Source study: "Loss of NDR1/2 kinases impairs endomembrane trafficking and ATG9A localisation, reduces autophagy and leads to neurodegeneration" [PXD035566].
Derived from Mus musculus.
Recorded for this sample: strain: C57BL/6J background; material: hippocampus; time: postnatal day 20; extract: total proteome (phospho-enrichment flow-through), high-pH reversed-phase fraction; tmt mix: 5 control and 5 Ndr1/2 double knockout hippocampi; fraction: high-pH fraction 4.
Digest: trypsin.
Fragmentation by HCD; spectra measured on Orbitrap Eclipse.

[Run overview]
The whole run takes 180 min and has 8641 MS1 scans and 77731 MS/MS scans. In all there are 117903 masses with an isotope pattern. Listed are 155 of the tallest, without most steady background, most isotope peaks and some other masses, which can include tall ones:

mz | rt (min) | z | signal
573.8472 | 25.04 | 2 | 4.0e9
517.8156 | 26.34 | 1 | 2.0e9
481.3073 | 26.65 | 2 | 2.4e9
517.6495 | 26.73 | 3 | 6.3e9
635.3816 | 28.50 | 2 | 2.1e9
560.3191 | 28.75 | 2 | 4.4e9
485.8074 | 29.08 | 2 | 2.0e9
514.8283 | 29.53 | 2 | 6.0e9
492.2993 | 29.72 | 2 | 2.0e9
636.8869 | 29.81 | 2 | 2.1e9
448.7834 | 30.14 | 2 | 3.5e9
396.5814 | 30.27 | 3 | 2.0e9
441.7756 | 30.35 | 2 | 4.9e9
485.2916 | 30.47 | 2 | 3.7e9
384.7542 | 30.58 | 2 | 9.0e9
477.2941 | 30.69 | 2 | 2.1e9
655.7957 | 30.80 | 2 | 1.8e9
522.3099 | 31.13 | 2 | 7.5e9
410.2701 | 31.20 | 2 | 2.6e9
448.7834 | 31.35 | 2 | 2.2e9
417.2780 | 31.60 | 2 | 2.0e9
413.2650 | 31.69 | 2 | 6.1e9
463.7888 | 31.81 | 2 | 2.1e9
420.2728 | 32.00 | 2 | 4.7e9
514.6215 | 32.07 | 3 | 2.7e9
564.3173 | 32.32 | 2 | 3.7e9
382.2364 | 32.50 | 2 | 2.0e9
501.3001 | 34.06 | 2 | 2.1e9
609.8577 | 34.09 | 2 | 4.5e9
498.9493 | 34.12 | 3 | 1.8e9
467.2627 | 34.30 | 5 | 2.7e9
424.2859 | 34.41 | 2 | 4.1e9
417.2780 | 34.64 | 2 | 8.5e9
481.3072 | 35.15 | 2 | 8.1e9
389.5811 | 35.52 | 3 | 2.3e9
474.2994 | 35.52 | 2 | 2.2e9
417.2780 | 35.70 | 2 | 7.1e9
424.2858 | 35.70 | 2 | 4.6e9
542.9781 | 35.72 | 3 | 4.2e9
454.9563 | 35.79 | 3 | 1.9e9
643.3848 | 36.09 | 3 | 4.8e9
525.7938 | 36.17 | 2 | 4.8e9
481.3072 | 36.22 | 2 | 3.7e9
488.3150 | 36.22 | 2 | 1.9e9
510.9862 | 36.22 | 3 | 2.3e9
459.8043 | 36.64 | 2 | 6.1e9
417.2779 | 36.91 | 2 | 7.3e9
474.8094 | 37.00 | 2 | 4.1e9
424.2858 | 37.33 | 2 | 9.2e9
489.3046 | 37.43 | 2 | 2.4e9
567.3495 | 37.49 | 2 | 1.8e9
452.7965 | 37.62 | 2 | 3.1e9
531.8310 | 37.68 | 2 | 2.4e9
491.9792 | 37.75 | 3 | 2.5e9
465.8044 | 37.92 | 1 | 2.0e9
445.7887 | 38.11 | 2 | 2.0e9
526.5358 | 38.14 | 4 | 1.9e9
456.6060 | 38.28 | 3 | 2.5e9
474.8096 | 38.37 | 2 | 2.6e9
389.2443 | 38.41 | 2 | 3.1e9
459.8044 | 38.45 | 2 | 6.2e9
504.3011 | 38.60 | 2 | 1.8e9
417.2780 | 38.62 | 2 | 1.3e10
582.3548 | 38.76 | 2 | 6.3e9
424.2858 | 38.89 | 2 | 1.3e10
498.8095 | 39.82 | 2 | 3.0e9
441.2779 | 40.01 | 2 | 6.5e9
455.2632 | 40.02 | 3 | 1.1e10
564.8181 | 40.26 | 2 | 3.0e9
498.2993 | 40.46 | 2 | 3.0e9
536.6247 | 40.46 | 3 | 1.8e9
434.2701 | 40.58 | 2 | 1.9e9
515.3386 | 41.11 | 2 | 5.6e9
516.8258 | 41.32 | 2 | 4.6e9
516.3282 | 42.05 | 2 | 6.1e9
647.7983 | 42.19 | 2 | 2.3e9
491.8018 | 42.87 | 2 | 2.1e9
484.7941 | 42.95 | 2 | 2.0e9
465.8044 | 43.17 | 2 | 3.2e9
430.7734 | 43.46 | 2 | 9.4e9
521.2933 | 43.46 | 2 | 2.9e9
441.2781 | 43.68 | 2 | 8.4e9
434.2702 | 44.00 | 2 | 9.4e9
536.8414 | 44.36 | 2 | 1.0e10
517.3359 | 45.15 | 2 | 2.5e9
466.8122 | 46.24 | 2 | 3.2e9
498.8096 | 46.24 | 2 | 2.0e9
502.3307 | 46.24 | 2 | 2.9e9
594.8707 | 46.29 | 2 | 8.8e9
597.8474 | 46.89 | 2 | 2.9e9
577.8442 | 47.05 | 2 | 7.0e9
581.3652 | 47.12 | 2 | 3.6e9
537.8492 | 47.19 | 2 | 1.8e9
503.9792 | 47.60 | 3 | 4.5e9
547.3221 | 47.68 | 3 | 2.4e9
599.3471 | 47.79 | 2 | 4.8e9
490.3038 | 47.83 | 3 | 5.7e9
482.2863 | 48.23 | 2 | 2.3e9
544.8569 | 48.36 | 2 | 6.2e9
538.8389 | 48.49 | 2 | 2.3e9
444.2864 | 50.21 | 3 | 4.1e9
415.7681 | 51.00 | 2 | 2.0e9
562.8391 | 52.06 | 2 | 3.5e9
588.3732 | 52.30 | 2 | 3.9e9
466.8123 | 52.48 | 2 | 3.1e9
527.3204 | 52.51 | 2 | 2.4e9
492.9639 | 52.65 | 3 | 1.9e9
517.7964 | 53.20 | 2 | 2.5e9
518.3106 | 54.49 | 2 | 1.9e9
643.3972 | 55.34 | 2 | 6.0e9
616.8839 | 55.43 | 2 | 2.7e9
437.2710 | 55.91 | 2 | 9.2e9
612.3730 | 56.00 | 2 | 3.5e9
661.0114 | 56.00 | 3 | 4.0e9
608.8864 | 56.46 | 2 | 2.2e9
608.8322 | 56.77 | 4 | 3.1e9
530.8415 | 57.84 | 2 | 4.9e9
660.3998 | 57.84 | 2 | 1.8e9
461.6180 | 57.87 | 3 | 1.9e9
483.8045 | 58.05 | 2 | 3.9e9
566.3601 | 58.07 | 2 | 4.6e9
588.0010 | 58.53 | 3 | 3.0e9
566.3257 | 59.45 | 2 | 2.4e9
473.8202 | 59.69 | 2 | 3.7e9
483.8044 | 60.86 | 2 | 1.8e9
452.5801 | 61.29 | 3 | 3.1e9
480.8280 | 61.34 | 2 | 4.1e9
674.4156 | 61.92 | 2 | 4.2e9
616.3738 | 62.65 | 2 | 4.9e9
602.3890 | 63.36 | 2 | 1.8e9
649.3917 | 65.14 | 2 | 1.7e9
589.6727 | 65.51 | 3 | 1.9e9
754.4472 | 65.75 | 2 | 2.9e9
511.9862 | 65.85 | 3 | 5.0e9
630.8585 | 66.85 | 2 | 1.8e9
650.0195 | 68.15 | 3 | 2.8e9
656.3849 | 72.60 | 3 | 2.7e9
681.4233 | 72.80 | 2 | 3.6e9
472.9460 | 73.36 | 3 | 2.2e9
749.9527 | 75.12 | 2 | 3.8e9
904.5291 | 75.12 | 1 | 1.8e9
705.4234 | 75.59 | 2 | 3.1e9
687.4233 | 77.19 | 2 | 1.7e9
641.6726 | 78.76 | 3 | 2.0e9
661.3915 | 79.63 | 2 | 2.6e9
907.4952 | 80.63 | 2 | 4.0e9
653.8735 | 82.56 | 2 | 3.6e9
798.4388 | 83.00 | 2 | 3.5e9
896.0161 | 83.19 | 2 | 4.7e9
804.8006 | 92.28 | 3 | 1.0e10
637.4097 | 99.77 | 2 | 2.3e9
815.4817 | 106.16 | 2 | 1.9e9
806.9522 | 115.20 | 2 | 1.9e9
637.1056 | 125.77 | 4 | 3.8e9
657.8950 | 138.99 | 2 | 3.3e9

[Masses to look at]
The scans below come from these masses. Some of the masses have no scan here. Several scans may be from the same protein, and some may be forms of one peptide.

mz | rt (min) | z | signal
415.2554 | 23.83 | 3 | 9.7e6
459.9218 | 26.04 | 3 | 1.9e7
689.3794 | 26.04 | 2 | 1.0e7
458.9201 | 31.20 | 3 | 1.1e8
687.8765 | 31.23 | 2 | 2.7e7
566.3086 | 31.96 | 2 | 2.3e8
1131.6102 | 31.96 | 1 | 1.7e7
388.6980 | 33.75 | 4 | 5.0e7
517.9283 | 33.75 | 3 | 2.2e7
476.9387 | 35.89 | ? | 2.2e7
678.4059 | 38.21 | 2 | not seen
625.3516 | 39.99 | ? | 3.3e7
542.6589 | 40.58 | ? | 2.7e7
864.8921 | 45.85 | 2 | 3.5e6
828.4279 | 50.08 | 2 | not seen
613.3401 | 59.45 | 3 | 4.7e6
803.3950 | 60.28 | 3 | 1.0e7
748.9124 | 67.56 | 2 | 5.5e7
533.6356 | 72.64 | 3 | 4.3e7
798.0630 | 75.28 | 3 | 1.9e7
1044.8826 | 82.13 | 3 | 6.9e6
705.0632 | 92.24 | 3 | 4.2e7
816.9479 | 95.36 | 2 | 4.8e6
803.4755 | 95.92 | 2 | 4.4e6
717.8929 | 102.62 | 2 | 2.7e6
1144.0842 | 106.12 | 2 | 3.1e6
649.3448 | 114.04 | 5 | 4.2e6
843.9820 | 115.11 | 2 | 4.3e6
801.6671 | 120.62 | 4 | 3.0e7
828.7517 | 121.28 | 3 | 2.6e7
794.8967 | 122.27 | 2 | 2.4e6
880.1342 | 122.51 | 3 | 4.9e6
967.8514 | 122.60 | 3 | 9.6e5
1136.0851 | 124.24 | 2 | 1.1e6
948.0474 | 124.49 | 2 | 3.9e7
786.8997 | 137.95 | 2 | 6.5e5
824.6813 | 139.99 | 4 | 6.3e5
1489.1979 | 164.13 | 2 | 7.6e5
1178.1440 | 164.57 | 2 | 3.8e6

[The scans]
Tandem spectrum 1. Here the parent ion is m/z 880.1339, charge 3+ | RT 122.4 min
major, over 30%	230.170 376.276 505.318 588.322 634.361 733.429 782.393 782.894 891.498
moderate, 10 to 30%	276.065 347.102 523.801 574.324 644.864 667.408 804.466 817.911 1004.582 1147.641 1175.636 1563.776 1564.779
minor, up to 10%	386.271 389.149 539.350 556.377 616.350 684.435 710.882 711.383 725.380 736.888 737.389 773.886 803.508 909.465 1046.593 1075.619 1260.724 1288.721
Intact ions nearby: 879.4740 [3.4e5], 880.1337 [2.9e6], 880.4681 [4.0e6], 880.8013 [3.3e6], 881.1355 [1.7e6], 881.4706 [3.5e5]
Ranking:
#1 [+229.1629]-RAVQFGTGELC[+57.0215]DAISAVEEK[+229.1629] 99%
Source protein: KIF-binding protein (Kifbp, Q6ZPU9)
Peak identities: cleaved tag (230.170), C[+57.0215]D internal (276.065), C[+57.0215]DA internal (347.102), y1 (376.276), b1 (386.271), LC[+57.0215]D internal (389.149), y2 (505.318), b8^2+ (523.801), b3-NH3 (539.350), b3 (556.377), b9^2+ (588.322), y3-H2O (616.350), y3 (634.361), b10^2+ (644.864), b4-NH3 (667.408), b4 (684.435), y4 (733.429), b12-NH3^2+ (773.886), b12^2+ (782.393), b12^2+ isotope (782.894), y5 (804.466), b13^2+ (817.911), y6 (891.498), y7 (1004.582), b8 (1046.593), y8 (1075.619), a9 (1147.641), b9 (1175.636), a10 (1260.724), b10 (1288.721), b12 (1563.776), b12 isotope (1564.779)

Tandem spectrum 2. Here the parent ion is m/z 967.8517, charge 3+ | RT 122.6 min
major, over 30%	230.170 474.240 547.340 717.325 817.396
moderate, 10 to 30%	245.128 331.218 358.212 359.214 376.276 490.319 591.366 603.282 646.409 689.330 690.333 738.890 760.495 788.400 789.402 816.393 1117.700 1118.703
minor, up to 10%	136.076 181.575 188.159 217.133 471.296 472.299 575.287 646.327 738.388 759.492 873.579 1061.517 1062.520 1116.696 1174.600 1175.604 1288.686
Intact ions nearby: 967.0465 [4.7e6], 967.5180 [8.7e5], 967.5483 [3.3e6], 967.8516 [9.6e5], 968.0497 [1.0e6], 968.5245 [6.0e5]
Ranking:
#1 [+229.1629]-ELENRYQELAVALDSSYVTNK[+229.1629] selected as M+1 90%
Source protein: Golgin subfamily A member 2 (Golga2, Q921M4)
Peak identities: imm Y (136.076), cleaved tag (230.170), a1 (331.218), b1 (359.214), y1 (376.276), b2 (472.299), y2 (490.319), y3 (591.366), b8^2+ (646.327), b10^2+ (738.388), b10^2+ isotope (738.890)

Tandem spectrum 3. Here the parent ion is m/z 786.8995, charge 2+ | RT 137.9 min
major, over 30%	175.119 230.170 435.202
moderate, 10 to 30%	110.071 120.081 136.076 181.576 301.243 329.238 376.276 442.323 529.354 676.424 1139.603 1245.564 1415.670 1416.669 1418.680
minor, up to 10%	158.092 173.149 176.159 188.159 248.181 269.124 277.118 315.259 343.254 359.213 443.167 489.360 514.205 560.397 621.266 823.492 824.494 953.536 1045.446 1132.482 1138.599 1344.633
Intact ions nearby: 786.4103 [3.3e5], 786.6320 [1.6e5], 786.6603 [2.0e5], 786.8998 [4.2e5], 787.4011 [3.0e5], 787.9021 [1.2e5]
Ranking:
#1 [+229.1629]-VLSFFEADMER 99%
Source protein: KIF-binding protein (Kifbp, Q6ZPU9)
Peak identities: imm F (120.081), y1-NH3 (158.092), y1 (175.119), cleaved tag (230.170), a1 (301.243), b1 (329.238), y3 (435.202), b2 (442.323), b3 (529.354), y5 (621.266), b4 (676.424), b5 (823.492), b8 (1138.599)

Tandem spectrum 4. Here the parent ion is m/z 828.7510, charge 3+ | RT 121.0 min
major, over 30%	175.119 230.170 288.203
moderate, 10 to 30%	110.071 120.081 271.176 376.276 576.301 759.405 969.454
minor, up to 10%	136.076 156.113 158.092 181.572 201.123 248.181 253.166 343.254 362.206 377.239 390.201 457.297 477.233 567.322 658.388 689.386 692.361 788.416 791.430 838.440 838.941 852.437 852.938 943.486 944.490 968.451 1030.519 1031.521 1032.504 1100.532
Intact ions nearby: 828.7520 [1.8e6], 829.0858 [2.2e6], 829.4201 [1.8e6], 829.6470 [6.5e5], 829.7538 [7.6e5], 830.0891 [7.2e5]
Ranking:
#1 [+229.1629]-C[+57.0215]SVIRDSLLQDGEFTMDLR 90%
Source protein: Profilin-1 (Pfn1, P62962)
Peak identities: imm F (120.081), y1-NH3 (158.092), y1 (175.119), SL internal (201.123), cleaved tag (230.170), y2-NH3 (271.176), y2 (288.203), a1 (362.206), b1 (390.201), b2 (477.233), b3 (576.301), b4 (689.386), b6-NH3 (943.486), y8 (968.451), y8 isotope (969.454), b7-NH3 (1030.519), b7-NH3 isotope (1031.521), b16-H2O^2+ (1032.504)

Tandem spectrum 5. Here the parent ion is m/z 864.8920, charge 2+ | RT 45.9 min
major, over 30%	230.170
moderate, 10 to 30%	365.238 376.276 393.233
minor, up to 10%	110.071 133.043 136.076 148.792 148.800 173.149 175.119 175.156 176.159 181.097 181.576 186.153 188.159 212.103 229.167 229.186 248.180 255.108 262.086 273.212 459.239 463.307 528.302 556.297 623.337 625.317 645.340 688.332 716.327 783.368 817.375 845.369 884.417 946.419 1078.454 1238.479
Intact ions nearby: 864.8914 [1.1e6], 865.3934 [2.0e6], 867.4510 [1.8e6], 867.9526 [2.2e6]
Ranking:
#1 [+229.1629]-YYC[+57.0215]ETC[+57.0215]C[+57.0215]SK[+229.1629] 99%
Source protein: Ubiquitin carboxyl-terminal hydrolase 46 (Usp46, P62069)
Peak identities: imm C(cam) (133.043), imm Y (136.076), cleaved tag (230.170), a1 (365.238), y1 (376.276), b1 (393.233), y2 (463.307), a2 (528.302), b2 (556.297), y3 (623.337), a3 (688.332), b3 (716.327), y4 (783.368), a4 (817.375), b4 (845.369), y5 (884.417), b5 (946.419)

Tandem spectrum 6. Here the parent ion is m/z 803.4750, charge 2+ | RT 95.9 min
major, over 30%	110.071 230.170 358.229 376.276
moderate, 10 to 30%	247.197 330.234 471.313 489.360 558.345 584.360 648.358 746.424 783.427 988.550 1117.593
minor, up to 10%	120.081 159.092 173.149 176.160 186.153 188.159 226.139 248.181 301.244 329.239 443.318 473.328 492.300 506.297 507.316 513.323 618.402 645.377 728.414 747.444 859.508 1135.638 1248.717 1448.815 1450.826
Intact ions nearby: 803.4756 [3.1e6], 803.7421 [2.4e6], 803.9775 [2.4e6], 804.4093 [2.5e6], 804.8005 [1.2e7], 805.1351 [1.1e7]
Ranking:
#1 [+229.1629]-QLSSTIEELK[+229.1629] 99%
Source protein: Golgin subfamily A member 2 (Golga2, Q921M4)
Peak identities: cleaved tag (230.170), a1 (330.234), b1 (358.229), y1 (376.276), a2 (443.318), b2 (471.313), y2 (489.360), b3 (558.345), y3 (618.402), b4 (645.377), b5-H2O (728.414), b5 (746.424), y4 (747.444), b6 (859.508), b7 (988.550), b8 (1117.593), y8 (1135.638), y9 (1248.717)

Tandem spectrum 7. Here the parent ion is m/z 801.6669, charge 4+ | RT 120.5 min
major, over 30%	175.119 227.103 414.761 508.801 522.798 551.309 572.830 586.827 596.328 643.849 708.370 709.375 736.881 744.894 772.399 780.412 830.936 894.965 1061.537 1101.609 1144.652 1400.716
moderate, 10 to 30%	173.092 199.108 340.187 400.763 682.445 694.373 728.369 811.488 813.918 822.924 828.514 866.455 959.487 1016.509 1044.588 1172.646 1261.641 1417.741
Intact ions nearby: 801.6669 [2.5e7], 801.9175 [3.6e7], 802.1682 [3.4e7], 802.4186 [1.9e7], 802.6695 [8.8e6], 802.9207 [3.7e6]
Ranking:
#1 [+229.1629]-RLSLESEGANEGATAAPELSALEEAFRR 90%
Source protein: Tubulin polymerization-promoting protein (Tppp, Q7TQD2)
Peak identities: AT internal (173.092), y1 (175.119), PE-CO internal (199.108), PE internal (227.103), PEL internal (340.187), b5^2+ (414.761), b7^2+ (522.798), b8^2+ (551.309), b9^2+ (586.827), y10^2+ (596.328), b10^2+ (643.849), b4-NH3 (682.445), b11^2+ (708.370), y12^2+ (709.375), b12-NH3^2+ (728.369), b12^2+ (736.881), y13^2+ (744.894), b13^2+ (772.399), y14^2+ (780.412), b5-NH3 (811.488), b14-H2O^2+ (813.918), b14^2+ (822.924), b5 (828.514), y15^2+ (830.936), y16^2+ (866.455), y17^2+ (894.965), y18^2+ (959.487), y19^2+ (1016.509), b7 (1044.588), y9-NH3 (1061.537), b8 (1101.609), a9 (1144.652), b9 (1172.646), y12-NH3 (1400.716), y12 (1417.741)

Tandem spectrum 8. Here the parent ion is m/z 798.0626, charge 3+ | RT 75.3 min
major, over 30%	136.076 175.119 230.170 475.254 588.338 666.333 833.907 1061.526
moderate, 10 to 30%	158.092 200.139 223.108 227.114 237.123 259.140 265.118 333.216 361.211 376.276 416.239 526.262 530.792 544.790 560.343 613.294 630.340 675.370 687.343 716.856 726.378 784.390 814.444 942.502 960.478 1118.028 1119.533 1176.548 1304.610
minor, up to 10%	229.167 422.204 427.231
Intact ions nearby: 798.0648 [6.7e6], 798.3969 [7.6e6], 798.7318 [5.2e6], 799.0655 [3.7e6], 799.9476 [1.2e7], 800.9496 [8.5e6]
Ranking:
#1 [+229.1629]-MNISRQEQDTYALSSYTR 99%
Source protein: Acetyl-CoA acetyltransferase, mitochondrial (Acat1, Q8QZT1)
Peak identities: imm Y (136.076), y1-NH3 (158.092), y1 (175.119), cleaved tag (230.170), TY-CO internal (237.123), y2-NH3 (259.140), TY internal (265.118), a1 (333.216), b1 (361.211), b5^2+ (416.239), y3-NH3 (422.204), b2 (475.254), y4 (526.262), b7^2+ (544.790), a3 (560.343), b3 (588.338), y5 (613.294), b9^2+ (666.333), b4 (675.370), b10^2+ (716.856), y6 (726.378), b5-NH3 (814.444), b12^2+ (833.907), b6-NH3 (942.502), y8 (960.478), y9 (1061.526), y10 (1176.548), y11 (1304.610)

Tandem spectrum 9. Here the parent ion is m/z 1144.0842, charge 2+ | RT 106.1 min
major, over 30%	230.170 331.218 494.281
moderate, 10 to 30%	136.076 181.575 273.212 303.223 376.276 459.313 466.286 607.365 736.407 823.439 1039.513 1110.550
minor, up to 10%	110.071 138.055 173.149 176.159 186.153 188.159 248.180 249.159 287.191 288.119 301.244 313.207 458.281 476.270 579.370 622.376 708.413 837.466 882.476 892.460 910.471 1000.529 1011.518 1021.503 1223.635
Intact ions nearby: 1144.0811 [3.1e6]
Ranking:
#1 [+229.1629]-TYLESSEALYSQYM[+15.9949]K[+229.1629] 99%
Source protein: KIF-binding protein (Kifbp, Q6ZPU9)
Peak identities: imm Y (136.076), cleaved tag (230.170), SEA internal (288.119), a1 (303.223), b1 (331.218), y1 (376.276), y2-CH4SO (459.313), a2 (466.286), b2-H2O (476.270), b2 (494.281), a3 (579.370), b3 (607.365), y3-CH4SO (622.376), a4 (708.413), b4 (736.407), b5 (823.439), y5-CH4SO (837.466), a6 (882.476), b6-H2O (892.460), b6 (910.471), y6-CH4SO (1000.529), a7 (1011.518), b7-H2O (1021.503), b7 (1039.513), b8 (1110.550), b9 (1223.635)

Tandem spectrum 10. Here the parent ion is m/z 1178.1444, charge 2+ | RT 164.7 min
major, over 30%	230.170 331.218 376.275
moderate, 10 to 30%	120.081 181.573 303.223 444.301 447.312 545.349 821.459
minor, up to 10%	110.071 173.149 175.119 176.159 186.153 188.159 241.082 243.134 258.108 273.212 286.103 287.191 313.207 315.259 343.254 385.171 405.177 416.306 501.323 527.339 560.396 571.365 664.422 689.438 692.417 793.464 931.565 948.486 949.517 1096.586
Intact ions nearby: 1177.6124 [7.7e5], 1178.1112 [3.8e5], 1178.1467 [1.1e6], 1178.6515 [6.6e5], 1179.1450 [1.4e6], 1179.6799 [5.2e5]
Ranking:
#1 [+229.1629]-TITFEQFQEALEELAK[+229.1629] 99%
Source protein: Tubulin polymerization-promoting protein (Tppp, Q7TQD2)
Peak identities: imm F (120.081), cleaved tag (230.170), LE internal (243.134), EQ internal (258.108), a1 (303.223), b1 (331.218), y1 (376.275), FEQ internal (405.177), a2 (416.306), b2 (444.301), y2 (447.312), b3-H2O (527.339), b3 (545.349), y3 (560.396), a4 (664.422), y4 (689.438), b4 (692.417), a5 (793.464), b5 (821.459), y6 (931.565), b6 (949.517), b7 (1096.586)

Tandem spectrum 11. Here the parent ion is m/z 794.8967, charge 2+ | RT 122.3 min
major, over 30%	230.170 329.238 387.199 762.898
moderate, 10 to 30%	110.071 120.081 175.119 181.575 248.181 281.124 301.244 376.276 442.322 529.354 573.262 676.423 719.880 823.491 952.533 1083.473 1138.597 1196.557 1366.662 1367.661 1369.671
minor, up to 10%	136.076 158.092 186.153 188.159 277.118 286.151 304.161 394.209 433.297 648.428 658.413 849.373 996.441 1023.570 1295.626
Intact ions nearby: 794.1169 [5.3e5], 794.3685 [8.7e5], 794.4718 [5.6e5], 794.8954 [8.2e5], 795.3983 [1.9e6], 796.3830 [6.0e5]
Against scan 3, the neutral mass is about 15.99 Da heavier. Shared peaks include scan 3's b1, b2, b3, b4, b5, b8 and y1.
Ranking:
#1 [+229.1629]-VLSFFEADM[+15.9949]ER 99%
Source protein: KIF-binding protein (Kifbp, Q6ZPU9)
Peak identities: imm F (120.081), y1-NH3 (158.092), y1 (175.119), cleaved tag (230.170), y2-H2O (286.151), a1 (301.244), y2 (304.161), b1 (329.238), y3-CH4SO (387.199), b2 (442.322), b3 (529.354), y5-CH4SO (573.262), a4 (648.428), b4-H2O (658.413), b4 (676.423), precursor-CH4SO^2+ (762.898), b5 (823.491), y7-CH4SO (849.373), b6 (952.533), y8-CH4SO (996.441), b7 (1023.570), y9-CH4SO (1083.473), b8 (1138.597), y10-CH4SO (1196.557)

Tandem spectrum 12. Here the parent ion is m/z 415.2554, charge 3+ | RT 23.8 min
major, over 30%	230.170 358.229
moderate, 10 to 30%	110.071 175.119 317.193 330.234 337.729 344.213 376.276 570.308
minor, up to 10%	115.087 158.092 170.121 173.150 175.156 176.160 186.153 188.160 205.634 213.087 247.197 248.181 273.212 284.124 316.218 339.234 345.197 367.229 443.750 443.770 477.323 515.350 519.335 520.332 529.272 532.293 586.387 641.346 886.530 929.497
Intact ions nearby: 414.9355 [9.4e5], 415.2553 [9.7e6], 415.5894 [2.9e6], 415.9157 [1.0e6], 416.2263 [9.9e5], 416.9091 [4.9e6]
Ranking:
#1 [+229.1629]-QPDAARK[+229.1629] 60%
Source protein: IgG receptor FcRn large subunit p51 (Fcgrt, Q61559), if the peptide is right
Peak identities: cleaved tag (230.170), PDA internal (284.124), a1 (330.234), y4^2+ (337.729), b1 (358.229), y1 (376.276), y6^2+ (443.770), y2-NH3 (515.350), b3 (570.308), y3-NH3 (586.387), b4 (641.346), y6 (886.530)

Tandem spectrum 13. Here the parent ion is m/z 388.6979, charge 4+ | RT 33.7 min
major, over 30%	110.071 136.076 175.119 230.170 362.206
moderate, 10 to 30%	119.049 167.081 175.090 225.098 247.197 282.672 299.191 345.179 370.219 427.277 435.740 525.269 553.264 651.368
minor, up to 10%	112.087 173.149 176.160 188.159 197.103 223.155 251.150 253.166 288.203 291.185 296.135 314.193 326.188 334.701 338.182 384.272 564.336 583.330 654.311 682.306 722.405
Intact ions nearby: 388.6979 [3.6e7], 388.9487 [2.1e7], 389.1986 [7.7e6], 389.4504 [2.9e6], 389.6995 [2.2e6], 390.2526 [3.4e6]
Ranking:
#1 [+229.1629]-C[+57.0215]YEMASHLRR 99%
Source protein: Profilin-1 (Pfn1, P62962)
Peak identities: imm H (110.071), imm R-NH3 (112.087), imm Y (136.076), y1 (175.119), SH-CO internal (197.103), HL-CO internal (223.155), SH internal (225.098), cleaved tag (230.170), HL internal (251.150), y4-NH3^2+ (282.672), y4^2+ (291.185), ASH internal (296.135), y2-NH3 (314.193), y5-NH3^2+ (326.188), y5^2+ (334.701), SHL internal (338.182), a1 (362.206), y6^2+ (370.219), y3-NH3 (427.277), y7^2+ (435.740), a2 (525.269), b2 (553.264), y4-NH3 (564.336), y5-NH3 (651.368), a3 (654.311), b3 (682.306), y6-NH3 (722.405)

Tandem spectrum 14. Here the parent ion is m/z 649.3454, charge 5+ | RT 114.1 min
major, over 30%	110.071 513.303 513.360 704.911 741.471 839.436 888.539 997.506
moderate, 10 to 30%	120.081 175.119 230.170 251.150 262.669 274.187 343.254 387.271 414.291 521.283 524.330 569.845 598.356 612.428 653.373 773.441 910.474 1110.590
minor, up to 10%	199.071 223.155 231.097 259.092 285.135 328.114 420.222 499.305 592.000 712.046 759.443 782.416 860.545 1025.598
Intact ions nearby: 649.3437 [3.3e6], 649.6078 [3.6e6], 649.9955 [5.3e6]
Ranking:
#1 [+229.1629]-LAVVEFHLGVNHIDTEELSAGEEHLVR 99%
Source protein: KIF-binding protein (Kifbp, Q6ZPU9)
Peak identities: imm H (110.071), imm F (120.081), y1 (175.119), HL-CO internal (223.155), cleaved tag (230.170), TE internal (231.097), HL internal (251.150), EE internal (259.092), y4^2+ (262.669), y2 (274.187), FH internal (285.135), b1 (343.254), y3 (387.271), b2 (414.291), y7^2+ (420.222), b7^2+ (513.303), b3 (513.360), y4 (524.330), b8^2+ (569.845), b14^3+ (592.000), b9^2+ (598.356), b4 (612.428), y5 (653.373), b11^2+ (704.911), b5 (741.471), b12^2+ (773.441), y6 (782.416), y7 (839.436), a6 (860.545), b6 (888.539), y8 (910.474), y9 (997.506), b7 (1025.598), y10 (1110.590)

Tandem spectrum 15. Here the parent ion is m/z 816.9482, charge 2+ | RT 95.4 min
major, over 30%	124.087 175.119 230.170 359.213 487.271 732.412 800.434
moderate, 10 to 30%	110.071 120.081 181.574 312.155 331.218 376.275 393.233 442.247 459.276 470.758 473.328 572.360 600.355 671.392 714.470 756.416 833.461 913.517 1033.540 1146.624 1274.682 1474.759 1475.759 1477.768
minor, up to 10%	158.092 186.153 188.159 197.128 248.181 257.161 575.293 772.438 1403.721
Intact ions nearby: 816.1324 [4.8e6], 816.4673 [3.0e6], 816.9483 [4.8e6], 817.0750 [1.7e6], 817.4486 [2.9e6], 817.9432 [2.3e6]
Ranking:
#1 [+229.1629]-EQLAELQNGFVR 99%
Source protein: Golgin subfamily A member 2 (Golga2, Q921M4)
Peak identities: imm F (120.081), y1-NH3 (158.092), y1 (175.119), cleaved tag (230.170), y2-NH3 (257.161), a1 (331.218), b1 (359.213), a2 (459.276), b2 (487.271), a3 (572.360), y5-NH3 (575.293), b3 (600.355), b4 (671.392), a5 (772.438), b5 (800.434), y7 (833.461), b6 (913.517), y9 (1033.540), y10 (1146.624), y11 (1274.682)

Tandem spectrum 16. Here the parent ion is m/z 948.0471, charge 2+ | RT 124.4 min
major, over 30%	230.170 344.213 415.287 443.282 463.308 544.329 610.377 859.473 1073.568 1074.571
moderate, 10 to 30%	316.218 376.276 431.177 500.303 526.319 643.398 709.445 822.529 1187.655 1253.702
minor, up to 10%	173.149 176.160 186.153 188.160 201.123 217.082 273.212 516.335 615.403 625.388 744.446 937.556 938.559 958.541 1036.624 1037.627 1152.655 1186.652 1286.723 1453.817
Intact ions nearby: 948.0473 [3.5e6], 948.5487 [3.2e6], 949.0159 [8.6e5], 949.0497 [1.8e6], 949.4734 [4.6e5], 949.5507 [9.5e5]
Ranking:
#1 [+229.1629]-NVTVTDVDIVFSK[+229.1629] 99%
Source protein: Tubulin polymerization-promoting protein (Tppp, Q7TQD2)
Peak identities: VT internal (201.123), TD internal (217.082), cleaved tag (230.170), a1 (316.218), b1 (344.213), y1 (376.276), a2 (415.287), TDVD internal (431.177), b2 (443.282), y2 (463.308), a3 (516.335), b3-H2O (526.319), b3 (544.329), y3 (610.377), a4 (615.403), b4-H2O (625.388), b4 (643.398), y4 (709.445), b5 (744.446), y5 (822.529), b6 (859.473), y6 (937.556), y6 isotope (938.559), b7 (958.541), y7 (1036.624), b8 (1073.568), b8 isotope (1074.571), b9 (1186.652)

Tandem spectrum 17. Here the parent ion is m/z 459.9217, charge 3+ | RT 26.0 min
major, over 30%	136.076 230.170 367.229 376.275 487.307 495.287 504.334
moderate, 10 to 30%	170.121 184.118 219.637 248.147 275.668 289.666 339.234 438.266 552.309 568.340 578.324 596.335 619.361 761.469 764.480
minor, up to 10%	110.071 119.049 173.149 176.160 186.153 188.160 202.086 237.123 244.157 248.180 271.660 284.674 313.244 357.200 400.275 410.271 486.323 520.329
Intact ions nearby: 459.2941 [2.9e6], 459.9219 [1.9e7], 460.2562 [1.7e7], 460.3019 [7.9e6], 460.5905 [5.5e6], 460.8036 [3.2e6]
Ranking:
#1 [+229.1629]-HAGTYDQK[+229.1629] 99%
Source protein: Tubulin polymerization-promoting protein (Tppp, Q7TQD2)
Peak identities: imm H (110.071), imm Y (136.076), b1^2+ (184.118), b2^2+ (219.637), cleaved tag (230.170), y2-NH3^2+ (244.157), b3^2+ (248.147), b4-H2O^2+ (289.666), a1 (339.234), b1 (367.229), y1 (376.275), a2 (410.271), b2 (438.266), y2-H2O (486.323), y2-NH3 (487.307), b3 (495.287), y2 (504.334), a4 (568.340), b4-H2O (578.324), b4 (596.335), y3 (619.361)

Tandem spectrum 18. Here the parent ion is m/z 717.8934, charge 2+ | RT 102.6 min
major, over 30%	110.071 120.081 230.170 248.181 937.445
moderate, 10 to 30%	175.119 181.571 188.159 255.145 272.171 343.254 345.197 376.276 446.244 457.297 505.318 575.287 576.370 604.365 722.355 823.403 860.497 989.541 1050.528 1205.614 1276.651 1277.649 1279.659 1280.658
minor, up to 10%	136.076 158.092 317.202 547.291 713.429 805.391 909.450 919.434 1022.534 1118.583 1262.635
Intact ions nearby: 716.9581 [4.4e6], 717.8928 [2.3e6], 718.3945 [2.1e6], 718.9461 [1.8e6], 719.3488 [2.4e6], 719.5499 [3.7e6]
Ranking:
#1 [+229.1629]-SEEFTNLLPR 99%
Source protein: Pleckstrin homology domain-containing family A member 1 (Plekha1, Q8BUL6)
Peak identities: imm F (120.081), y1-NH3 (158.092), y1 (175.119), cleaved tag (230.170), y2-NH3 (255.145), y2 (272.171), b1 (317.202), b2 (446.244), a3 (547.291), b3 (575.287), y6 (713.429), b4 (722.355), b5-H2O (805.391), b5 (823.403), y7 (860.497), a6 (909.450), b6-H2O (919.434), b6 (937.445), y8 (989.541), a7 (1022.534), b7 (1050.528), y9 (1118.583)

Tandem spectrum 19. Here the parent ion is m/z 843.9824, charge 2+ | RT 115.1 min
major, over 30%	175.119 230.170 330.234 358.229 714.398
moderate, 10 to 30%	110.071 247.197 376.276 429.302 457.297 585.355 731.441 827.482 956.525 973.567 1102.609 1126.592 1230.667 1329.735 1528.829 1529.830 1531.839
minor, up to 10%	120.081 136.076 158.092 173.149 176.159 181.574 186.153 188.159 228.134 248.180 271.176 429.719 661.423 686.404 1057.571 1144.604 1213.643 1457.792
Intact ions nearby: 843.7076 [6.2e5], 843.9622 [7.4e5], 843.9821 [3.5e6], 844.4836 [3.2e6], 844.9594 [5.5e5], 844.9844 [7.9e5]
Ranking:
#1 [+229.1629]-QVQELETSLAALR 99%
Source protein: Golgin subfamily A member 2 (Golga2, Q921M4)
Peak identities: y1-NH3 (158.092), y1 (175.119), VQ internal (228.134), cleaved tag (230.170), y2-NH3 (271.176), a1 (330.234), b1 (358.229), a2 (429.302), b2 (457.297), b3 (585.355), a4 (686.404), b4 (714.398), y7 (731.441), b5 (827.482), b6 (956.525), y9 (973.567), b7 (1057.571), y10 (1102.609), b8-H2O (1126.592), b8 (1144.604), y11-NH3 (1213.643), y11 (1230.667), y12 (1329.735)

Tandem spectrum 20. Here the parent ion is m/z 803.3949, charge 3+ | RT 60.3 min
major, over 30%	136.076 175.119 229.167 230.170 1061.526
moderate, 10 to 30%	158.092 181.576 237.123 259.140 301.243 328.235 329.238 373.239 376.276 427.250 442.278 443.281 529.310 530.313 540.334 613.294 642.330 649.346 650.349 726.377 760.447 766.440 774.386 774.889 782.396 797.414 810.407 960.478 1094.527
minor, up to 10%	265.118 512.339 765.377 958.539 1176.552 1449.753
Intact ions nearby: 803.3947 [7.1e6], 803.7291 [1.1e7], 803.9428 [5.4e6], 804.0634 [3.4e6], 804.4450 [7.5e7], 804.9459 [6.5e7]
Against scan 8, the neutral mass is about 16.00 Da heavier. The peaks in common include that scan's y1, y5, y6, y8, y9 and y10.
Ranking:
#1 [+229.1629]-M[+15.9949]NISRQEQDTYALSSYTR 90%
Source protein: Acetyl-CoA acetyltransferase, mitochondrial (Acat1, Q8QZT1)
Peak identities: imm Y (136.076), y1-NH3 (158.092), y1 (175.119), cleaved tag (230.170), y2-NH3 (259.140), b2-CH4SO (427.250), b3-CH4SO (540.334), y5 (613.294), y6 (726.377), y7 (797.414), y8 (960.478), y9 (1061.526), y10 (1176.552)

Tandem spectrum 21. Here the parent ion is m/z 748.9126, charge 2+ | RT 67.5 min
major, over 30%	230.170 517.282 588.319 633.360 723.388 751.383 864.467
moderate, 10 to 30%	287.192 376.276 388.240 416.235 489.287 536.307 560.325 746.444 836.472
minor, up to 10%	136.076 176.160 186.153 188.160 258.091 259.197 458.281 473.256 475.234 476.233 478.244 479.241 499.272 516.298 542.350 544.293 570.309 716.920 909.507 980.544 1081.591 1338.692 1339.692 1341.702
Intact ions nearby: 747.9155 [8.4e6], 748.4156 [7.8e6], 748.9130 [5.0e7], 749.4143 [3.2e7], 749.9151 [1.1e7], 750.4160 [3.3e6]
Ranking:
#1 [+229.1629]-GETAYLPC[+57.0215]K[+229.1629] 99%
Source protein: Coxsackievirus and adenovirus receptor homolog (Cxadr, P97792)
Peak identities: imm Y (136.076), cleaved tag (230.170), PC[+57.0215] internal (258.091), a1 (259.197), b1 (287.192), y1 (376.276), a2 (388.240), b2 (416.235), a3 (489.287), b3-H2O (499.272), b3 (517.282), y2 (536.307), a4 (560.325), b4-H2O (570.309), b4 (588.319), y3 (633.360), a5 (723.388), y4 (746.444), b5 (751.383), a6 (836.472), b6 (864.467), y5 (909.507), y6 (980.544), y7 (1081.591)

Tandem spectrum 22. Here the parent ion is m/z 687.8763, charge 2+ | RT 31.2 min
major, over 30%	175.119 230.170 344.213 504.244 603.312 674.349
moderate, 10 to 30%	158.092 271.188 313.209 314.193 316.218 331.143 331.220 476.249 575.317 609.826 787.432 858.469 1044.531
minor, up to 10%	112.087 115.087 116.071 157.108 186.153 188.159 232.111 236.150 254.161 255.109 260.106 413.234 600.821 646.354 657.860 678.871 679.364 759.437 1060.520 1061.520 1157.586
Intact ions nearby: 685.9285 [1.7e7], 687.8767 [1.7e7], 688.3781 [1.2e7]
Ranking:
#1 [+229.1629]-NC[+57.0215]VAIAADRR 99%
Source protein: Proteasome subunit beta type-3 (Psmb3, Q9R1P1)
Peak identities: imm R-NH3 (112.087), y1-H2O (157.108), y1-NH3 (158.092), y1 (175.119), cleaved tag (230.170), C[+57.0215]V-CO internal (232.111), C[+57.0215]V internal (260.106), y2-H2O (313.209), y2-NH3 (314.193), a1 (316.218), C[+57.0215]VA internal (331.143), y2 (331.220), b1 (344.213), a2 (476.249), b2 (504.244), a3 (575.317), b9^2+ (600.821), b3 (603.312), a4 (646.354), b4 (674.349), precursor-H2O^2+ (678.871), precursor-NH3^2+ (679.364), a5 (759.437), b5 (787.432), b6 (858.469), b8 (1044.531)

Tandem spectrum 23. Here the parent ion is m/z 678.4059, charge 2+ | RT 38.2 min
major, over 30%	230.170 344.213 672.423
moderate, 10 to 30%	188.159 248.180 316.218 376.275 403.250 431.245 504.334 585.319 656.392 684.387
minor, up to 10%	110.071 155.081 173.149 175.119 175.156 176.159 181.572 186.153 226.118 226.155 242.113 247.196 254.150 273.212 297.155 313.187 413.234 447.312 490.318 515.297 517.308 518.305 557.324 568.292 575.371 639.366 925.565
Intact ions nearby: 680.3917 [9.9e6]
Ranking:
#1 [+229.1629]-NSPGVPAGAK[+229.1629] 99%
Source protein: Golgin subfamily A member 2 (Golga2, Q921M4)
Peak identities: PG internal (155.081), PAG internal (226.118), cleaved tag (230.170), SPG internal (242.113), PGV internal (254.150), PAGA internal (297.155), a1 (316.218), b1 (344.213), y1 (376.275), a2 (403.250), b2-H2O (413.234), b2 (431.245), y2 (447.312), y3 (504.334), a4 (557.324), b4-NH3 (568.292), y4 (575.371), b4 (585.319), a5 (656.392), y5 (672.423), b5 (684.387), y8 (925.565)

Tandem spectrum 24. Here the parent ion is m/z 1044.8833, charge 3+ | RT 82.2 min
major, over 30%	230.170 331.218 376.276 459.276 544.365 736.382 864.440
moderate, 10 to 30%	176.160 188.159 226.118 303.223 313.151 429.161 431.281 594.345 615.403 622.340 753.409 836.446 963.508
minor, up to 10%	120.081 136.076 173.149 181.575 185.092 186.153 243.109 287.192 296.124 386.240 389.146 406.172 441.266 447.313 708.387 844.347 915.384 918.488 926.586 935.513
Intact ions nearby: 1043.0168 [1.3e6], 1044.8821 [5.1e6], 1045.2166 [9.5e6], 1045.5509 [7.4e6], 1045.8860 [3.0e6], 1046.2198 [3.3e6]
Ranking:
#1 [+229.1629]-TQYNQVPSEDFERAPQSPTLAPAK[+229.1629] 90%
Source protein: Coxsackievirus and adenovirus receptor homolog (Cxadr, P97792)
Peak identities: imm F (120.081), imm Y (136.076), PS internal (185.092), PQ internal (226.118), cleaved tag (230.170), NQ internal (243.109), a1 (303.223), PQS internal (313.151), b1 (331.218), y1 (376.276), QYN internal (406.172), PSED internal (429.161), a2 (431.281), b2-H2O (441.266), y2 (447.313), b2 (459.276), y3 (544.365), a3 (594.345), y4 (615.403), b3 (622.340), a4 (708.387), b4 (736.382), a5 (836.446), b5 (864.440), y7 (926.586), a6 (935.513), b6 (963.508)

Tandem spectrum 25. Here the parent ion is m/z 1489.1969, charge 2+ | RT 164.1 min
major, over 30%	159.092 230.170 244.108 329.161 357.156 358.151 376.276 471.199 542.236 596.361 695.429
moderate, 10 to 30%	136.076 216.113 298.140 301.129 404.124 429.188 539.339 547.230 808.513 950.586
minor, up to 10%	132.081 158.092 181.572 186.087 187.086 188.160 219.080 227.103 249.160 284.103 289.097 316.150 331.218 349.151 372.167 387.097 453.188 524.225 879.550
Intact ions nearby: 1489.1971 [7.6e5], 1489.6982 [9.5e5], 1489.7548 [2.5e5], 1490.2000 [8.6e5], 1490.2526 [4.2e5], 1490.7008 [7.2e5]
Ranking:
#1 [+42.0106]-AGWNAYIDSLM[+15.9949]ADGTC[+57.0215]QDAAIVGYK[+229.1629] 90%
Source protein: Profilin-1 (Pfn1, P62962)
Peak identities: imm Y (136.076), NA-CO internal (158.092), imm W (159.092), NA internal (186.087), GW-CO internal (216.113), M[+15.9949]A internal (219.080), cleaved tag (230.170), GW internal (244.108), C[+57.0215]Q internal (289.097), IDS-H2O internal (298.140), WN internal (301.129), IDS internal (316.150), a3 (329.161), NAY internal (349.151), b3 (357.156), GWN internal (358.151), WNA internal (372.167), y1 (376.276), C[+57.0215]QD internal (404.124), GWNA internal (429.188), b4-H2O (453.188), b4 (471.199), b5-H2O (524.225), y2 (539.339), b5 (542.236), y3 (596.361), y4 (695.429), y5 (808.513), y6 (879.550), y7 (950.586)

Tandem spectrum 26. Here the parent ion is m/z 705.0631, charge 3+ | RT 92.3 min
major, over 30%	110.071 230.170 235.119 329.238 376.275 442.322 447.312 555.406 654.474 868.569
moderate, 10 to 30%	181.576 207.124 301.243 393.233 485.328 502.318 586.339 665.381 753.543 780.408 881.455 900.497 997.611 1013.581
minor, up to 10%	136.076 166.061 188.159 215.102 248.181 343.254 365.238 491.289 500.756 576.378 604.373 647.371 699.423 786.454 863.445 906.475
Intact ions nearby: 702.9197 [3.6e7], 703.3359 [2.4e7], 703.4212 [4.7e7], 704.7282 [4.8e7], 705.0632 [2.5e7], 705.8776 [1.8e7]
Ranking: not identified

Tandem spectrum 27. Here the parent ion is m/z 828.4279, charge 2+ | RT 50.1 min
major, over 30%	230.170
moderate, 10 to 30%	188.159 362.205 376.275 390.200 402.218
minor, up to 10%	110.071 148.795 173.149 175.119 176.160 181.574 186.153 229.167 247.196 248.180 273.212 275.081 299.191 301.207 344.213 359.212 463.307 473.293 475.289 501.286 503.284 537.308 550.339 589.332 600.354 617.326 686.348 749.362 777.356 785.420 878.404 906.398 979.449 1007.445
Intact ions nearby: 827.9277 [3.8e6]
Ranking:
#1 [+229.1629]-C[+57.0215]LNC[+57.0215]ETVSSK[+229.1629] 99%
Source protein: Ubiquitin carboxyl-terminal hydrolase 46 (Usp46, P62069)
Peak identities: cleaved tag (230.170), a1 (362.205), y1 (376.275), b1 (390.200), y2 (463.307), a2 (475.289), b2 (503.284), y3 (550.339), a3 (589.332), b3 (617.326), a4 (749.362), b4 (777.356), a5 (878.404), b5 (906.398), a6 (979.449), b6 (1007.445)

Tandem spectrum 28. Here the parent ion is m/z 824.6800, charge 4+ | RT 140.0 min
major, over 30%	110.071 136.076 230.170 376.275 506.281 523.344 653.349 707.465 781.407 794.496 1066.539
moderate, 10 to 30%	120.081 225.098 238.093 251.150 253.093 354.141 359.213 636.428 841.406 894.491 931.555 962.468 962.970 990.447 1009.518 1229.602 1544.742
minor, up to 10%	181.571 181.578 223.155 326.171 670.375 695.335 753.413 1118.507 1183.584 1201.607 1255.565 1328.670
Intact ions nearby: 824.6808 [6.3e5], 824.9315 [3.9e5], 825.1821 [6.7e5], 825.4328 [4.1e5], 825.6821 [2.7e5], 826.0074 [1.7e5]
Ranking:
#1 [+229.1629]-EFFQIDGYVTDHIEVVQDHSALFK[+229.1629] 99%
Source protein: KIF-binding protein (Kifbp, Q6ZPU9)
Peak identities: imm H (110.071), imm F (120.081), imm Y (136.076), HI-CO internal (223.155), HS internal (225.098), cleaved tag (230.170), HI internal (251.150), DH internal (253.093), TDH internal (354.141), b1 (359.213), y1 (376.275), b2 (506.281), y2 (523.344), y3 (636.428), b3 (653.349), y4 (707.465), a4 (753.413), b4 (781.407), y5 (794.496), b12^2+ (841.406), b5 (894.491), y6 (931.555), b14^2+ (962.468), b14^2+ isotope (962.970), b6 (1009.518), b7 (1066.539), y19^2+ (1201.607), b8 (1229.602), b9 (1328.670), b11 (1544.742)

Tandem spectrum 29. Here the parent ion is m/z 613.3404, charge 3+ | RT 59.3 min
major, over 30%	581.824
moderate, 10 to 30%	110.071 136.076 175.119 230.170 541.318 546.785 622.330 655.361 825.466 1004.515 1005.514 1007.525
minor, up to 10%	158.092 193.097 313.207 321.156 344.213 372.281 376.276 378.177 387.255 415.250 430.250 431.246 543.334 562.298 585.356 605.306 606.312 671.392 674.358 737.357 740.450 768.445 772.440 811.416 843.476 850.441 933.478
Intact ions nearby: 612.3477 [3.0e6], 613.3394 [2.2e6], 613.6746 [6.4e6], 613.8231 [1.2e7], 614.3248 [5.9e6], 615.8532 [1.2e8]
Ranking:
#1 [+229.1629]-AELQTALAHTQQAAR 99%
Source protein: Golgin subfamily A member 2 (Golga2, Q921M4)
Peak identities: imm H (110.071), y1-NH3 (158.092), y1 (175.119), cleaved tag (230.170), b2 (430.250), b3 (543.334), b4 (671.392), y6 (674.358), b5 (772.440), y7 (811.416), b6-H2O (825.466), b6 (843.476)

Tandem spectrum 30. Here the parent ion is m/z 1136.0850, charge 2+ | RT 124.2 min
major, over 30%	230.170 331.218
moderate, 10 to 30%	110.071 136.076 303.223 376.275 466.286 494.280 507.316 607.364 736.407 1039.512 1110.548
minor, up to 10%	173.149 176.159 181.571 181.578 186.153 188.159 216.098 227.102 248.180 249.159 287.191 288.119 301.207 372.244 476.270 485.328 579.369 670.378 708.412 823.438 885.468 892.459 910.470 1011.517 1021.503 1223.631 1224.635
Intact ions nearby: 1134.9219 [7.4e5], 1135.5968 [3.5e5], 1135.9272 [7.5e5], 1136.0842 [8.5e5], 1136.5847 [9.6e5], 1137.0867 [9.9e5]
Compared with scan 9, this peptide measures about 16.00 Da lighter. Recurring here: that scan's b3, b4, b5, b6, b7, b8, b9 and y1.
Ranking:
#1 [+229.1629]-TYLESSEALYSQYMK[+229.1629] 99%
Source protein: KIF-binding protein (Kifbp, Q6ZPU9)
Peak identities: imm Y (136.076), SQ internal (216.098), cleaved tag (230.170), SEA internal (288.119), a1 (303.223), b1 (331.218), y1 (376.275), a2 (466.286), b2-H2O (476.270), b2 (494.280), y2 (507.316), a3 (579.369), b3 (607.364), y3 (670.378), a4 (708.412), b4 (736.407), b5 (823.438), y5 (885.468), b6-H2O (892.459), b6 (910.470), a7 (1011.517), b7-H2O (1021.503), b7 (1039.512), b8 (1110.548), b9 (1223.631), b9 isotope (1224.635)

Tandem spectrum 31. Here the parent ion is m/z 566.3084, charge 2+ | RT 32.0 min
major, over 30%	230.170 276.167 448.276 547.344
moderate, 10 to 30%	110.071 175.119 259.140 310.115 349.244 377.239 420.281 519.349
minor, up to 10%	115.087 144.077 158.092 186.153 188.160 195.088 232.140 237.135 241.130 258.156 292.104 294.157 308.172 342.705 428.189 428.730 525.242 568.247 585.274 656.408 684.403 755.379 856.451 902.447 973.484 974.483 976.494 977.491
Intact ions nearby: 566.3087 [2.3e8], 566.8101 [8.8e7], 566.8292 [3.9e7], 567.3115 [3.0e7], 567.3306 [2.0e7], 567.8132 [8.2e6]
Ranking:
#1 [+229.1629]-FAVHGDTR 99%
Source protein: Tubulin polymerization-promoting protein (Tppp, Q7TQD2)
Peak identities: imm H (110.071), y1-NH3 (158.092), y1 (175.119), HG internal (195.088), cleaved tag (230.170), VH internal (237.135), y2-H2O (258.156), y2-NH3 (259.140), y2 (276.167), VHG internal (294.157), AVH internal (308.172), HGD internal (310.115), b4^2+ (342.705), a1 (349.244), b1 (377.239), a2 (420.281), b6^2+ (428.730), b2 (448.276), a3 (519.349), b3 (547.344), y5-NH3 (568.247), y5 (585.274), a4 (656.408), b4 (684.403), y7 (755.379), b6 (856.451)

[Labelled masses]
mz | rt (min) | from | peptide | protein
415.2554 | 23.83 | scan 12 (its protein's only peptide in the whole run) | [+229.1629]-QPDAARK[+229.1629] (uncertain) | Fcgrt, if the peptide is right (rests on one peptide)
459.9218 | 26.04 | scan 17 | [+229.1629]-HAGTYDQK[+229.1629] | Tppp
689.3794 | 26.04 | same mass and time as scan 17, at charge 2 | [+229.1629]-HAGTYDQK[+229.1629] | Tppp
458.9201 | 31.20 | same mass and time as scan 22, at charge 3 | [+229.1629]-NC[+57.0215]VAIAADRR | Psmb3
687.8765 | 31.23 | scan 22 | [+229.1629]-NC[+57.0215]VAIAADRR | Psmb3
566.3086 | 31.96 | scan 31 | [+229.1629]-FAVHGDTR | Tppp
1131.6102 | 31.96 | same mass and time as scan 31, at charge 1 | [+229.1629]-FAVHGDTR | Tppp
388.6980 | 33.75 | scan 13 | [+229.1629]-C[+57.0215]YEMASHLRR | Pfn1
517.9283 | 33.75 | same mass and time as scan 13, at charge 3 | [+229.1629]-C[+57.0215]YEMASHLRR | Pfn1
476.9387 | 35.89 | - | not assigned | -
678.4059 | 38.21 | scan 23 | [+229.1629]-NSPGVPAGAK[+229.1629] | Golga2
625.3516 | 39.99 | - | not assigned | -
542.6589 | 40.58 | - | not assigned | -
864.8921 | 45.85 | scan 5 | [+229.1629]-YYC[+57.0215]ETC[+57.0215]C[+57.0215]SK[+229.1629] | Usp46
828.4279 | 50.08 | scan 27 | [+229.1629]-C[+57.0215]LNC[+57.0215]ETVSSK[+229.1629] | Usp46
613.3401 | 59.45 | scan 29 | [+229.1629]-AELQTALAHTQQAAR | Golga2
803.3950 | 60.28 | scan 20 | [+229.1629]-M[+15.9949]NISRQEQDTYALSSYTR | Acat1
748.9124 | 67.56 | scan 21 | [+229.1629]-GETAYLPC[+57.0215]K[+229.1629] | Cxadr
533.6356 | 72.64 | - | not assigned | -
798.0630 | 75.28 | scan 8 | [+229.1629]-MNISRQEQDTYALSSYTR | Acat1
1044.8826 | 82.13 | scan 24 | [+229.1629]-TQYNQVPSEDFERAPQSPTLAPAK[+229.1629] | Cxadr
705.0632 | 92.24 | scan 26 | not assigned | -
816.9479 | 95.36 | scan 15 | [+229.1629]-EQLAELQNGFVR | Golga2
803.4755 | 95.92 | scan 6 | [+229.1629]-QLSSTIEELK[+229.1629] | Golga2
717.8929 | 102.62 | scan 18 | [+229.1629]-SEEFTNLLPR | Plekha1
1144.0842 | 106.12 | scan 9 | [+229.1629]-TYLESSEALYSQYM[+15.9949]K[+229.1629] | Kifbp
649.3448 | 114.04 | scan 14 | [+229.1629]-LAVVEFHLGVNHIDTEELSAGEEHLVR | Kifbp
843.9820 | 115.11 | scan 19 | [+229.1629]-QVQELETSLAALR | Golga2
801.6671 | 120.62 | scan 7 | [+229.1629]-RLSLESEGANEGATAAPELSALEEAFRR | Tppp
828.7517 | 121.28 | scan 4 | [+229.1629]-C[+57.0215]SVIRDSLLQDGEFTMDLR | Pfn1
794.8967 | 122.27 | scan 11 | [+229.1629]-VLSFFEADM[+15.9949]ER | Kifbp
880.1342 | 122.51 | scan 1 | [+229.1629]-RAVQFGTGELC[+57.0215]DAISAVEEK[+229.1629] | Kifbp
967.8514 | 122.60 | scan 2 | [+229.1629]-ELENRYQELAVALDSSYVTNK[+229.1629] selected as M+1 | Golga2
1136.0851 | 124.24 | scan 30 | [+229.1629]-TYLESSEALYSQYMK[+229.1629] | Kifbp
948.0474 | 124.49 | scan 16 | [+229.1629]-NVTVTDVDIVFSK[+229.1629] | Tppp
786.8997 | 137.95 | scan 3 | [+229.1629]-VLSFFEADMER | Kifbp
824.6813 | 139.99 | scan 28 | [+229.1629]-EFFQIDGYVTDHIEVVQDHSALFK[+229.1629] | Kifbp
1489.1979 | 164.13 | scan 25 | [+42.0106]-AGWNAYIDSLM[+15.9949]ADGTC[+57.0215]QDAAIVGYK[+229.1629] | Pfn1
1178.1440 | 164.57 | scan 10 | [+229.1629]-TITFEQFQEALEELAK[+229.1629] | Tppp

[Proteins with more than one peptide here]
- Scans 1, 3, 9, 11, 14, 28 and 30: 5 peptides of KIF-binding protein (Kifbp, Q6ZPU9). These scans cover residues 90-116, 156-170, 357-376 and 404-438 of its 617 residues.
- Scans 2, 6, 15, 19, 23 and 29: 6 peptides of Golgin subfamily A member 2 (Golga2, Q921M4). These scans cover residues 36-45, 154-184, 231-245, 431-443 and 547-558 of its 999 residues.
- Scans 4, 13 and 25: 3 peptides of Profilin-1 (Pfn1, P62962). These scans cover residues 2-26, 71-89 and 128-137 of its 140 residues.
- Scans 5 and 27: 2 peptides of Ubiquitin carboxyl-terminal hydrolase 46 (Usp46, P62069). These scans cover residues 182-191 and 227-235 of its 366 residues.
- Scans 7, 10, 16, 17 and 31: 5 peptides of Tubulin polymerization-promoting protein (Tppp, Q7TQD2). These scans cover residues 29-64, 89-101, 109-124 and 206-213 of its 218 residues.
- Scans 21 and 24: 2 peptides of Coxsackievirus and adenovirus receptor homolog (Cxadr, P97792). These scans cover residues 34-42 and 316-339 of its 365 residues.